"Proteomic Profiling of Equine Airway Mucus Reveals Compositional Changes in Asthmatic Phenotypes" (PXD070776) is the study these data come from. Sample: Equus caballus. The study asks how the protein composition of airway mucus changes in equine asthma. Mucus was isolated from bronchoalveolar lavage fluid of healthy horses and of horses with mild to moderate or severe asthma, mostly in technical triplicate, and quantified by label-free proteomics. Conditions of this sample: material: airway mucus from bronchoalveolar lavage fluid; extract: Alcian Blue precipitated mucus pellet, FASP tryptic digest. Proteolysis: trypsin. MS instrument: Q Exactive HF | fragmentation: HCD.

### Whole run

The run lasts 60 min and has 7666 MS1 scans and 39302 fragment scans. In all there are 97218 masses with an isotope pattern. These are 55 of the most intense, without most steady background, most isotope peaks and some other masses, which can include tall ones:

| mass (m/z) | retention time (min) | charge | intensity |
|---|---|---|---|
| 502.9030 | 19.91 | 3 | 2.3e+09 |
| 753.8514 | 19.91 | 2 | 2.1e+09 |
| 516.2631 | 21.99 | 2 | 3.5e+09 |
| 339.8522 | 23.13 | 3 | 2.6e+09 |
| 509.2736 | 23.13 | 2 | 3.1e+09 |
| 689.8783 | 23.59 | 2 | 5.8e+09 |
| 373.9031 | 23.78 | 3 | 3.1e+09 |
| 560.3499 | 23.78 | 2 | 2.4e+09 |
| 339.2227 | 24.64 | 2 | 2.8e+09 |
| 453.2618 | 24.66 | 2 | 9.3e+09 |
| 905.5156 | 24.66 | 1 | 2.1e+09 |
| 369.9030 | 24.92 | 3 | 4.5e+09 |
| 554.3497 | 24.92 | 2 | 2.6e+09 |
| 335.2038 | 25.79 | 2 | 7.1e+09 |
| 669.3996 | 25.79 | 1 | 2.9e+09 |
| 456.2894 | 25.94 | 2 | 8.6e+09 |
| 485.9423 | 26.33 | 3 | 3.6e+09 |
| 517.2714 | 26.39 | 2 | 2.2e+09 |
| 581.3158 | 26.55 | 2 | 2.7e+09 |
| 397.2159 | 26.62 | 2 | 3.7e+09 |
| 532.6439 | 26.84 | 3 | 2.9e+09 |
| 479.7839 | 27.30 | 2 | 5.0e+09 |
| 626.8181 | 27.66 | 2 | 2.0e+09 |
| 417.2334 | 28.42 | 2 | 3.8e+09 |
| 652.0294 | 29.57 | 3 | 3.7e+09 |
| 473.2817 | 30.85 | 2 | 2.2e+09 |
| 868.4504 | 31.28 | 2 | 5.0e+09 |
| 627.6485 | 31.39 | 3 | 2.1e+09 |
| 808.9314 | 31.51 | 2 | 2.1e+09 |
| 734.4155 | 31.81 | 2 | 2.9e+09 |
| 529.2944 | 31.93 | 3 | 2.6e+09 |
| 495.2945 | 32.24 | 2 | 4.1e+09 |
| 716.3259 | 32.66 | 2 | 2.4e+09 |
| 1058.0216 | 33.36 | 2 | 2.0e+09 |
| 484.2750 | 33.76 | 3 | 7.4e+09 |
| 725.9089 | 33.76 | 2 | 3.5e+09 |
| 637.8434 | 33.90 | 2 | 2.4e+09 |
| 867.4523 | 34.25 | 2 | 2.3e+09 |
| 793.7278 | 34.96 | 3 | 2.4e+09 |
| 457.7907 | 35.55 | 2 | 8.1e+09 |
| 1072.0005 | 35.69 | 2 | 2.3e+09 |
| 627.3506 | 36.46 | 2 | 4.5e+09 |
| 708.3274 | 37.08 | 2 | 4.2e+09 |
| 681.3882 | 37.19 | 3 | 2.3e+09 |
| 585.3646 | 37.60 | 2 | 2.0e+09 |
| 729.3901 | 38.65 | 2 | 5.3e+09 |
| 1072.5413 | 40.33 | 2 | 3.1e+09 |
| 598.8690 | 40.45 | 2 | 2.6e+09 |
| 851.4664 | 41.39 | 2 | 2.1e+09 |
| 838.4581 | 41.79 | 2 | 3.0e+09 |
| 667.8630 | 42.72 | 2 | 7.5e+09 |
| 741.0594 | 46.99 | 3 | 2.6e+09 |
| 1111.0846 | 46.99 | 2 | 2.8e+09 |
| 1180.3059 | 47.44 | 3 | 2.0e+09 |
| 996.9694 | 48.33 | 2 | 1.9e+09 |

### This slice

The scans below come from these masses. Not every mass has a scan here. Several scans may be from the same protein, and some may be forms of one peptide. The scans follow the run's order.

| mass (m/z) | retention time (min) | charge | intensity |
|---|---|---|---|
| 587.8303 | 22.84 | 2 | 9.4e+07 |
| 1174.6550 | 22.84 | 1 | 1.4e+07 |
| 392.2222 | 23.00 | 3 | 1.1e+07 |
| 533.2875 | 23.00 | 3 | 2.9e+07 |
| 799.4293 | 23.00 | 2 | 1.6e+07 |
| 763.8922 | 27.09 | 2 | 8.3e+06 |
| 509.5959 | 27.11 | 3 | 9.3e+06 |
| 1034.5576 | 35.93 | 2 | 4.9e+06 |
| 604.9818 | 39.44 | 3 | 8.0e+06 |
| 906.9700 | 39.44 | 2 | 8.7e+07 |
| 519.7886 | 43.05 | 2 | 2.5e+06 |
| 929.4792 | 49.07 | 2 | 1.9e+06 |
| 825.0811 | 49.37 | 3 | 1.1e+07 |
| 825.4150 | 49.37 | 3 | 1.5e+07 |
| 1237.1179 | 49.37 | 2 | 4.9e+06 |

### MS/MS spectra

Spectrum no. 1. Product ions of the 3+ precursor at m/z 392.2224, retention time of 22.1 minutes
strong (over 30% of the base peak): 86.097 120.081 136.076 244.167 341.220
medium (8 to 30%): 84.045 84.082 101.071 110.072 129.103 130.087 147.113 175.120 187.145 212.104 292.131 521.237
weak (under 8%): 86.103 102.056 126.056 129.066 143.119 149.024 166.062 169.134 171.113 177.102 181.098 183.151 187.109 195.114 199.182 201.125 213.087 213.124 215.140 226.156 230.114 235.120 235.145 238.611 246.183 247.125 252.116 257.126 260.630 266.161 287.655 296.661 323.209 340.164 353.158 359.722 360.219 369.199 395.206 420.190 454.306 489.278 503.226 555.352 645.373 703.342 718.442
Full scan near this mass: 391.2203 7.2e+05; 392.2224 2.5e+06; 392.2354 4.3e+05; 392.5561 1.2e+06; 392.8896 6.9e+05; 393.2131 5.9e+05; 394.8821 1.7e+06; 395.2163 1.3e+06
Candidates, best first:
1. YQQTVTIPPK (99%)
Explained peaks: 341.220 y3+, 86.097 Imm-L/I, 136.076 Imm-Y, 244.167 y2+, 147.113 y1+, 129.103 y1-H2O+, 292.131 b2+, 187.145 int. TI-CO, 84.082 Imm-K-NH3, 84.045 Imm-Q-NH3, 130.087 y1-NH3+, 101.071 Imm-Q, 521.237 b4+, 212.104 int. QT-H2O, 420.190 b3+, 171.113 y3++, 226.156 y2-H2O+, 503.226 b4-H2O+, 454.306 y4+, 215.140 int. TI, 230.114 int. QT, 555.352 y5+, 257.126 int. QQ, 195.114 int. PP, 201.125 int. TV, 323.209 y3-H2O+, 703.342 b6-H2O+

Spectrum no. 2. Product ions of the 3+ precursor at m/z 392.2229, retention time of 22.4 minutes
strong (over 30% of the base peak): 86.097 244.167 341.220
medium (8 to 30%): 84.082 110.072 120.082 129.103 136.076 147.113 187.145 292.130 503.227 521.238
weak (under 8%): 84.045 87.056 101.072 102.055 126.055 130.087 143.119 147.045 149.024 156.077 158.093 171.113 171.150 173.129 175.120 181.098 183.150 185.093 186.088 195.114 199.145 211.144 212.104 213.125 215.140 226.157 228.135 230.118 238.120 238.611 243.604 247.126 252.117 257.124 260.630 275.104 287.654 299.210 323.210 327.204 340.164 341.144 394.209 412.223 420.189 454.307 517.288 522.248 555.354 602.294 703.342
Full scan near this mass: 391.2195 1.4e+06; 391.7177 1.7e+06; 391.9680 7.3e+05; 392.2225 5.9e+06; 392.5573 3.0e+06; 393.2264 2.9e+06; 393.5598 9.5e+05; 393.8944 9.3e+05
Same precursor as scan 1 and at about the same time. Recurring here: that scan's b3+, b4+, y1+, y2+, y3+, y3++, y4+ and y5+.
Candidates, best first:
1. YQQTVTIPPK (99%)
Explained peaks: 341.220 y3+, 86.097 Imm-L/I, 244.167 y2+, 136.076 Imm-Y, 292.130 b2+, 187.145 int. TI-CO, 147.113 y1+, 129.103 y1-H2O+, 521.238 b4+, 84.082 Imm-K-NH3, 503.227 b4-H2O+, 101.072 Imm-Q, 420.189 b3+, 171.113 y3++, 555.354 y5+, 84.045 Imm-Q-NH3, 130.087 y1-NH3+, 226.157 y2-H2O+, 215.140 int. TI, 323.210 y3-H2O+, 454.307 y4+, 195.114 int. PP, 257.124 int. QQ, 211.144 int. IP, 275.104 b2-NH3+, 183.150 int. IP-CO, 703.342 b6-H2O+, 602.294 b5-H2O+

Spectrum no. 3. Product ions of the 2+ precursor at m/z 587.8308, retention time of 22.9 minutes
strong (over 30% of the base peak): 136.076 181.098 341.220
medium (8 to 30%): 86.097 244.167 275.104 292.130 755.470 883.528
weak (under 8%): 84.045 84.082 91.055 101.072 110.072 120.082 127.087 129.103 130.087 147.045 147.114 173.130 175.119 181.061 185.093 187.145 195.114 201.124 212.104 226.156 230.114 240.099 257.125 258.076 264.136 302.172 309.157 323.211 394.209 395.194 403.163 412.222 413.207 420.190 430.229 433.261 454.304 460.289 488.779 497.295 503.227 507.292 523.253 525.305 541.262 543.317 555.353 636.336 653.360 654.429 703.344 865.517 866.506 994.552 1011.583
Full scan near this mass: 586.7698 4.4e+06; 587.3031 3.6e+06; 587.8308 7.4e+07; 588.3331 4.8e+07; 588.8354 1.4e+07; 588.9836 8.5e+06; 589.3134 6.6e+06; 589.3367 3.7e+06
Same neutral mass as scan 2, at another charge and at about the same time. The peaks in common include scan 2's b2+, b3+, y1+, y2+, y3+, y4+ and y5+.
Candidates, best first:
1. YQQTVTIPPK (99%)
Explained peaks: 341.220 y3+, 136.076 Imm-Y, 292.130 b2+, 244.167 y2+, 883.528 y8+, 275.104 b2-NH3+, 86.097 Imm-L/I, 755.470 y7+, 101.072 Imm-Q, 497.295 y9-H2O++, 147.114 y1+, 129.103 y1-H2O+, 84.045 Imm-Q-NH3, 555.353 y5+, 866.506 y8-NH3+, 323.211 y3-H2O+, 420.190 b3+, 994.552 y9-NH3+, 173.130 int. TV-CO, 84.082 Imm-K-NH3, 454.304 y4+, 430.229 int. QTVT, 433.261 y8-H2O++, 130.087 y1-NH3+, 264.136 a2+, 226.156 y2-H2O+, 201.124 int. TV, 257.125 int. QQ, 212.104 int. QT-H2O, 865.517 y8-H2O+, 703.344 b6-H2O+, 403.163 b3-NH3+, 195.114 int. PP, 230.114 int. QT, 302.172 int. TVT, 503.227 b4-H2O+, 1011.583 y9+

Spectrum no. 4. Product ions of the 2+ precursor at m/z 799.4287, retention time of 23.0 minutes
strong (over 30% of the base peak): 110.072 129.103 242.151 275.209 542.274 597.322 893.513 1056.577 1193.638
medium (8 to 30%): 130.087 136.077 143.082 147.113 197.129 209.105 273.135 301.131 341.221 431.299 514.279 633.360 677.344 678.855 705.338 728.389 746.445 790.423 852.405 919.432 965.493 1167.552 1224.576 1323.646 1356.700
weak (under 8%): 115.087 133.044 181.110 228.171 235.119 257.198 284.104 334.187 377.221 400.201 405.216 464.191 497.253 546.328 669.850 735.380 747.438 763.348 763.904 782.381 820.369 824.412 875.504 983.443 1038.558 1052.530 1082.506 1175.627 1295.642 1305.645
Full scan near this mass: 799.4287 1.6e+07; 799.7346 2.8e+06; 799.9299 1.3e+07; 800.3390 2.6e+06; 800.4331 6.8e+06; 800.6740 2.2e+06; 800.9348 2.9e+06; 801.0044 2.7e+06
Candidates, best first:
1. AAVYHYFISDGVKK (99%)
Explained peaks: 129.103 y1-H2O+, 1056.577 y9+, 893.513 y8+, 242.151 b3+, 1193.638 y10+, 110.072 Imm-H, 597.322 y10++, 275.209 y2+, 542.274 b5+, 301.131 int. YH, 431.299 y4+, 705.338 b6+, 1224.576 b11+, 1323.646 b12+, 514.279 a5+, 678.855 y11++, 1356.700 y11+, 852.405 b7+, 965.493 b8+, 633.360 y6+, 147.113 y1+, 136.077 Imm-Y, 728.389 y12++, 746.445 y7+, 1167.552 b10+, 143.082 b2+, 273.135 int. YH-CO, 130.087 y1-NH3+, 677.344 a6+, 790.423 precursor-H2O++, 257.198 y2-H2O+, 1295.642 a12+, 464.191 int. YHY, 763.904 y13++, 377.221 a4+, 115.087 a2+, 400.201 int. VYH, 1052.530 b9+, 546.328 y5+, 1038.558 y9-H2O+, 405.216 b4+, 824.412 a7+, 1175.627 y10-H2O+, 875.504 y8-H2O+, 228.171 int. VK, 669.850 y11-H2O++

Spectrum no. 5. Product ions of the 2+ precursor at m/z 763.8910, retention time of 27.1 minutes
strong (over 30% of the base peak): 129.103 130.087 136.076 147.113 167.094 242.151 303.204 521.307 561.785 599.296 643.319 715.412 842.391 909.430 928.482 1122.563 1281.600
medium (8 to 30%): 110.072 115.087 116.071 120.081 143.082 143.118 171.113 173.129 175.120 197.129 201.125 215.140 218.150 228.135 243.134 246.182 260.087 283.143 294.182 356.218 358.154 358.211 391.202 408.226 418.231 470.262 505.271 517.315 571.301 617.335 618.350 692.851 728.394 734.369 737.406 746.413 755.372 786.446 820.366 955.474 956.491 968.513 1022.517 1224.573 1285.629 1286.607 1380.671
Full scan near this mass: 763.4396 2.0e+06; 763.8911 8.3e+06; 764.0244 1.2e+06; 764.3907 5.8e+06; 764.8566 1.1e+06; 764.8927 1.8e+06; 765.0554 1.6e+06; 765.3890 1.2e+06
Compared with scan 4, this peptide measures about 71.08 Da lighter. The peaks in common include scan 4's b2+, b3+ and y1+. Moved by the same mass, divided by the ion's charge: that scan's y10+ to 1122.563 (y9+ here), y10++ to 561.785 (y9++ here), y11+ to 1285.629 (y10+ here), y11++ to 643.319 (y10++ here), y12++ to 692.851 (y11++ here).
Candidates, best first:
1. AAVYH[Carbamidomethyl]YFISDGVK (90%)
Explained peaks: 147.113 y1+, 129.103 y1-H2O+, 130.087 y1-NH3+, 928.482 y8+, 303.204 y3+, 599.296 b5+, 561.785 y9++, 909.430 b7+, 1122.563 y9+, 643.319 y10++, 1281.600 b11+, 136.076 Imm-Y, 242.151 b3+, 1022.517 b8+, 571.301 a5+, 110.072 Imm-H, 1224.573 b10+, 173.129 int. IS-CO, 358.154 int. YH[Carbamidomethyl], 143.082 b2+, 618.350 y6+, 1285.629 y10+, 201.125 int. IS, 755.372 precursor-NH3++, 692.851 y11++, 120.081 Imm-F, 143.118 int. AV-CO, 171.113 int. AV, 1380.671 b12+, 246.182 y2+, 115.087 a2+, 260.087 int. SDG, 418.231 y4+

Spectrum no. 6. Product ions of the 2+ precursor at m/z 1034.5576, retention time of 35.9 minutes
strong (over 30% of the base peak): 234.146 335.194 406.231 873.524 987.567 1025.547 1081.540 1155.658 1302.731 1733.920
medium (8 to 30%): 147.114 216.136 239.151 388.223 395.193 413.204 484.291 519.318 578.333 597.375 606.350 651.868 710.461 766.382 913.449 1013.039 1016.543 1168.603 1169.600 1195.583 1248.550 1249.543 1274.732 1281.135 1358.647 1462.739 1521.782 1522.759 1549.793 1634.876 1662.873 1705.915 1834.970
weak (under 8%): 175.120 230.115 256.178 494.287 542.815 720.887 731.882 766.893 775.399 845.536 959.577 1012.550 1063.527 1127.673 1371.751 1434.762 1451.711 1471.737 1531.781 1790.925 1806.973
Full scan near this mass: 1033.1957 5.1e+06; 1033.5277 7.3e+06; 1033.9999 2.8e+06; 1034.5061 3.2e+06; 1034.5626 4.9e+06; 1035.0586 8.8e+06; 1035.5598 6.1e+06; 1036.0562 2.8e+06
Candidates, best first:
1. VRVELLYNPAFC[Carbamidomethyl]SLATSK (99%)
Explained peaks: 987.567 b8+, 335.194 y3+, 1081.540 y10+, 234.146 y2+, 1155.658 b10+, 406.231 y4+, 1302.731 b11+, 1025.547 precursor-H2O++, 873.524 b7+, 1733.920 b15+, 766.382 y7+, 1662.873 b14+, 710.461 b6+, 147.114 y1+, 1195.583 y11+, 606.350 y6+, 1634.876 a14+, 913.449 y8+, 578.333 b10++, 1549.793 b13+, 1834.970 b16+, 651.868 b11++, 519.318 y5+, 1705.915 a15+, 484.291 b4+, 1274.732 a11+, 597.375 b5+, 1358.647 y12+, 239.151 b2-NH3+, 216.136 y2-H2O+, 388.223 y4-H2O+, 542.815 b9++, 1531.781 b13-H2O+, 1471.737 y13+, 1806.973 a16+, 256.178 b2+, 959.577 a8+, 775.399 b13++, 1063.527 y10-H2O+, 766.893 b13-NH3++, 731.882 b12++

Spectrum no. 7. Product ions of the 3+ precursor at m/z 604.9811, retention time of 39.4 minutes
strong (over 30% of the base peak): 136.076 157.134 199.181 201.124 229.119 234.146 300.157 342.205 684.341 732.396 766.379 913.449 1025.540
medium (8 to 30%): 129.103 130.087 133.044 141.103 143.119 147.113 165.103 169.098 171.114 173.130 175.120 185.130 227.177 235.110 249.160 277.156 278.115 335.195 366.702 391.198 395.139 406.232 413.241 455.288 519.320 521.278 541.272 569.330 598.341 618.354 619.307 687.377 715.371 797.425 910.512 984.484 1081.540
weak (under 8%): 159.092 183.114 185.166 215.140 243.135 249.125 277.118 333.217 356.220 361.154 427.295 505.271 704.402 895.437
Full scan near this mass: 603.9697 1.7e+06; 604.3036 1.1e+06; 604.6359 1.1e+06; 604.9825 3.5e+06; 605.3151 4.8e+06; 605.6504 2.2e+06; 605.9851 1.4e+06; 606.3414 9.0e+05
Compared with scan 6, this peptide measures about 255.18 Da lighter. Recurring here: scan 6's y1+, y2+, y3+, y4+, y5+, y7+, y8+ and y10+. Moved by the same mass: scan 6's b5+ to 342.205 (b3+ here), b6+ to 455.288 (b4+ here), b7+ to 618.354 (b5+ here), b8+ to 732.396 (b6+ here).
Candidates, best first:
1. VELLYNPAFC[Carbamidomethyl]SLATSK (99%)
Explained peaks: 913.449 y8+, 229.119 b2+, 201.124 a2+, 766.379 y7+, 732.396 b6+, 342.205 b3+, 136.076 Imm-Y, 157.134 int. LA-CO, 234.146 y2+, 199.181 int. LL-CO, 1081.540 y10+, 227.177 int. LL, 335.195 y3+, 406.232 y4+, 455.288 b4+, 185.130 int. LA, 147.113 y1+, 129.103 y1-H2O+, 278.115 int. YN, 541.272 y10++, 715.371 b6-NH3+, 984.484 y9+, 169.098 int. PA, 618.354 b5+, 141.103 int. PA-CO, 519.320 y5+, 133.044 Imm-C(cam), 249.160 int. LY-CO, 395.139 int. FC[Carbamidomethyl]S, 277.156 int. LY, 130.087 y1-NH3+, 391.198 int. LYN, 427.295 a4+, 361.154 int. C[Carbamidomethyl]SL, 243.135 int. EL, 704.402 a6+, 215.140 int. EL-CO, 356.220 int. ELL, 895.437 y8-H2O+

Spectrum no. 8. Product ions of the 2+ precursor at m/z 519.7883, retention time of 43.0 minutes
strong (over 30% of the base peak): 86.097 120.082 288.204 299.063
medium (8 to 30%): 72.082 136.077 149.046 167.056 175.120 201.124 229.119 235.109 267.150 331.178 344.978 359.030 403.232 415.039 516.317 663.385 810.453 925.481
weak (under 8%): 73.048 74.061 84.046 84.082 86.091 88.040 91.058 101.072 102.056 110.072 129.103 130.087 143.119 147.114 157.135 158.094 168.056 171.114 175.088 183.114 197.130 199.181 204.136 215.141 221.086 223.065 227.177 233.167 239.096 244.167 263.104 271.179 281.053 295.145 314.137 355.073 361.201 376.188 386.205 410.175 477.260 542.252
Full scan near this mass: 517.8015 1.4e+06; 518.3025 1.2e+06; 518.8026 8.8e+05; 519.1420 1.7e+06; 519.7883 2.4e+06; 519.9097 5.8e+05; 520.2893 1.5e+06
Candidates, best first:
1. LDFFIDLR (99%)
Explained peaks: 86.097 Imm-L/I, 120.082 Imm-F, 288.204 y2+, 810.453 y6+, 229.119 b2+, 663.385 y5+, 201.124 a2+, 516.317 y4+, 925.481 y7+, 175.120 y1+, 267.150 int. FF-CO, 403.232 y3+, 235.109 int. DF-CO, 376.188 b3+, 263.104 int. DF, 295.145 int. FF, 88.040 Imm-D, 271.179 y2-NH3+, 158.094 y1-NH3+, 410.175 int. DFF, 386.205 y3-NH3+

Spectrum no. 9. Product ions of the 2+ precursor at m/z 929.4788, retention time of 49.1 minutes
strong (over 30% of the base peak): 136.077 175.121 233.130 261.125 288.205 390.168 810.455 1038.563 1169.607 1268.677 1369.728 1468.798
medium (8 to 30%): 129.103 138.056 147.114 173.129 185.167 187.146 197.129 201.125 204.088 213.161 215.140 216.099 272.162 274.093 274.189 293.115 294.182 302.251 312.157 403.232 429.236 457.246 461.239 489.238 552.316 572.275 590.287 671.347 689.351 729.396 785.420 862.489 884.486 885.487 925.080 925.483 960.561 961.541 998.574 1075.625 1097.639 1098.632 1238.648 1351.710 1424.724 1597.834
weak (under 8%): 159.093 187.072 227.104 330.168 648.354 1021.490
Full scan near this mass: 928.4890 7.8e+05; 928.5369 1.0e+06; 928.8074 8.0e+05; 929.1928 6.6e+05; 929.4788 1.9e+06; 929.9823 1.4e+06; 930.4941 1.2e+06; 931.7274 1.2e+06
Against scan 8, the neutral mass is about 819.38 Da heavier. Shared peaks include scan 8's y1+, y2+, y3+, y6+ and y7+.
Candidates, best first:
1. PYEVTVMLDFFIDLR (99%)
Explained peaks: 390.168 b3+, 1369.728 y11+, 1169.607 y9+, 233.130 a2+, 288.205 y2+, 261.125 b2+, 1268.677 y10+, 136.077 Imm-Y, 1038.563 y8+, 810.455 y6+, 1468.798 y12+, 175.121 y1+, 489.238 b4+, 1597.834 y13+, 572.275 b5-H2O+, 925.483 y7+, 201.125 int. VT, 671.347 b6-H2O+, 590.287 b5+, 293.115 int. YE, 461.239 a4+, 312.157 int. EVT-H2O, 429.236 int. EVTV, 1351.710 y11-H2O+, 173.129 int. VT-CO, 403.232 y3+, 689.351 b6+, 330.168 int. EVT

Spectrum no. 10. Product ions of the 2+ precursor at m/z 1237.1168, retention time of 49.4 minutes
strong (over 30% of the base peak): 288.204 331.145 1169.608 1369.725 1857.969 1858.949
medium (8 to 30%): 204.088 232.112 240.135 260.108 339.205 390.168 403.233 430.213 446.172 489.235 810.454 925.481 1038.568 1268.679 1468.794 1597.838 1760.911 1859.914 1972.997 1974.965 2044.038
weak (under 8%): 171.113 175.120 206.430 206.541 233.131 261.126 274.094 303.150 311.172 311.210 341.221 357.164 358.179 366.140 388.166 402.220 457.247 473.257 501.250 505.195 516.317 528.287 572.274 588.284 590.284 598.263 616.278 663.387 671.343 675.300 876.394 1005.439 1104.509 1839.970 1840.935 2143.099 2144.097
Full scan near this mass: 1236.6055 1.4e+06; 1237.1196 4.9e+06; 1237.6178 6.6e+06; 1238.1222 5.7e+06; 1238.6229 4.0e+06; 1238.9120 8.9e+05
Compared with scan 9, the neutral mass is about 615.28 Da heavier. The peaks in common include scan 9's y6+, y7+, y8+, y9+, y10+, y11+, y12+ and y13+. Moved by the same mass: that scan's b2+ to 876.394 (b8+ here), b3+ to 1005.439 (b9+ here), b4+ to 1104.509 (b10+ here).
Candidates, best first:
1. GIC[Carbamidomethyl]VADPYEVTVMLDFFIDLR (99%)
Explained peaks: 1857.969 y15+, 331.145 b3+, 288.204 y2+, 1369.725 y11+, 1169.608 y9+, 1468.794 y12+, 446.172 int. C[Carbamidomethyl]VAD, 810.454 y6+, 1972.997 y16+, 1597.838 y13+, 260.108 int. C[Carbamidomethyl]V, 1268.679 y10+, 232.112 int. C[Carbamidomethyl]V-CO, 1038.568 y8+, 925.481 y7+, 390.168 int. PYE, 430.213 b4+, 403.233 y3+, 1760.911 y14+, 489.235 int. PYEV, 175.120 y1+, 663.387 y5+, 616.278 b6+, 473.257 a5+, 501.250 b5+, 1005.439 b9+, 171.113 b2+, 2144.097 y18+ M+1, 261.126 int. PY, 1104.509 b10+, 876.394 b8+, 233.131 int. PY-CO, 516.317 y4+, 598.263 b6-H2O+, 588.284 a6+, 505.195 int. DPYE, 1840.935 y15-NH3+, 2143.099 y18+, 303.150 a3+, 402.220 a4+, 590.284 int. PYEVT

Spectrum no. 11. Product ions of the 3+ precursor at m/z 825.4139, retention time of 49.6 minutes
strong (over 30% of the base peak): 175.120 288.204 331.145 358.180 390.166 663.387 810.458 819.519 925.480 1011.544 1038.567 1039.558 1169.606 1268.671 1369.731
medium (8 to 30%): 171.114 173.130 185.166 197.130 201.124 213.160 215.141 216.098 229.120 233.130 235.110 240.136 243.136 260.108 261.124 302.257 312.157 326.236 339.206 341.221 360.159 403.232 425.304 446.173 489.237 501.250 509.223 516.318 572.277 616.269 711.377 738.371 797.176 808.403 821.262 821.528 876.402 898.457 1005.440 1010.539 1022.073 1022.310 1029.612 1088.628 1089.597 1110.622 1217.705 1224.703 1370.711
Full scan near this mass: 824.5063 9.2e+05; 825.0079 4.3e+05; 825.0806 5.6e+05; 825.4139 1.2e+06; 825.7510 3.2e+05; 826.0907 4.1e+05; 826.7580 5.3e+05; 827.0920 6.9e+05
Candidates, best first:
1. GIC[Carbamidomethyl]VADPYEVTVMLDFFIDLR at M+1 (99%)
Explained peaks: 1169.606 y9+, 925.480 y7+, 288.204 y2+, 1038.567 y8+, 331.145 b3+, 810.458 y6+, 1268.671 y10+, 175.120 y1+, 390.166 int. PYE, 1369.731 y11+, 663.387 y5+, 403.232 y3+, 201.124 int. VT, 489.237 int. PYEV, 173.130 int. VT-CO, 446.173 int. C[Carbamidomethyl]VAD, 171.114 b2+, 516.318 y4+, 260.108 int. C[Carbamidomethyl]V, 261.124 int. PY, 876.402 b8+, 616.269 b6+, 233.130 int. PY-CO, 501.250 b5+, 1005.440 b9+, 229.120 int. EV, 360.159 int. MLD

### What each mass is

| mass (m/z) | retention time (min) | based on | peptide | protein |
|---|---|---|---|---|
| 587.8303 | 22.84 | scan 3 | YQQTVTIPPK | Complement C3 (A0A9L0RG95) |
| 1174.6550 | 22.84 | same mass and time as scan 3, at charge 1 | YQQTVTIPPK | Complement C3 (A0A9L0RG95) |
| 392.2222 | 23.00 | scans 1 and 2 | YQQTVTIPPK | Complement C3 (A0A9L0RG95) |
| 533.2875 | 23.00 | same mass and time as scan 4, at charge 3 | AAVYHYFISDGVKK | Complement C3 (A0A9L0RG95) |
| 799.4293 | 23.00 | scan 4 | AAVYHYFISDGVKK | Complement C3 (A0A9L0RG95) |
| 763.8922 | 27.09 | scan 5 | AAVYH[Carbamidomethyl]YFISDGVK | Complement C3 (A0A9L0RG95) |
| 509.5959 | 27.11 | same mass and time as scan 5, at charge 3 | AAVYH[Carbamidomethyl]YFISDGVK | Complement C3 (A0A9L0RG95) |
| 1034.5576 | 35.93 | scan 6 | VRVELLYNPAFC[Carbamidomethyl]SLATSK | Complement C3 (A0A9L0RG95) |
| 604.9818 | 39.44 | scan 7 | VELLYNPAFC[Carbamidomethyl]SLATSK | Complement C3 (A0A9L0RG95) |
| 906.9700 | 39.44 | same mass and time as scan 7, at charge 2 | VELLYNPAFC[Carbamidomethyl]SLATSK | Complement C3 (A0A9L0RG95) |
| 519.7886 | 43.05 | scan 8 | LDFFIDLR | Complement C3 (A0A9L0RG95) |
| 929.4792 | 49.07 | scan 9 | PYEVTVMLDFFIDLR | Complement C3 (A0A9L0RG95) |
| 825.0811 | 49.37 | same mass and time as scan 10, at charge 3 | GIC[Carbamidomethyl]VADPYEVTVMLDFFIDLR | Complement C3 (A0A9L0RG95) |
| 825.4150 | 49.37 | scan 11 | GIC[Carbamidomethyl]VADPYEVTVMLDFFIDLR at M+1 | Complement C3 (A0A9L0RG95) |
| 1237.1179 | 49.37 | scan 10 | GIC[Carbamidomethyl]VADPYEVTVMLDFFIDLR | Complement C3 (A0A9L0RG95) |

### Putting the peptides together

- Scans 1, 2, 3, 4, 5, 6, 7, 8, 9, 10 and 11: 8 peptides of Complement C3 (C3, A0A9L0RG95). These scans cover residues 887-907, 935-952, 955-964 and 987-1000 of its 1736 residues.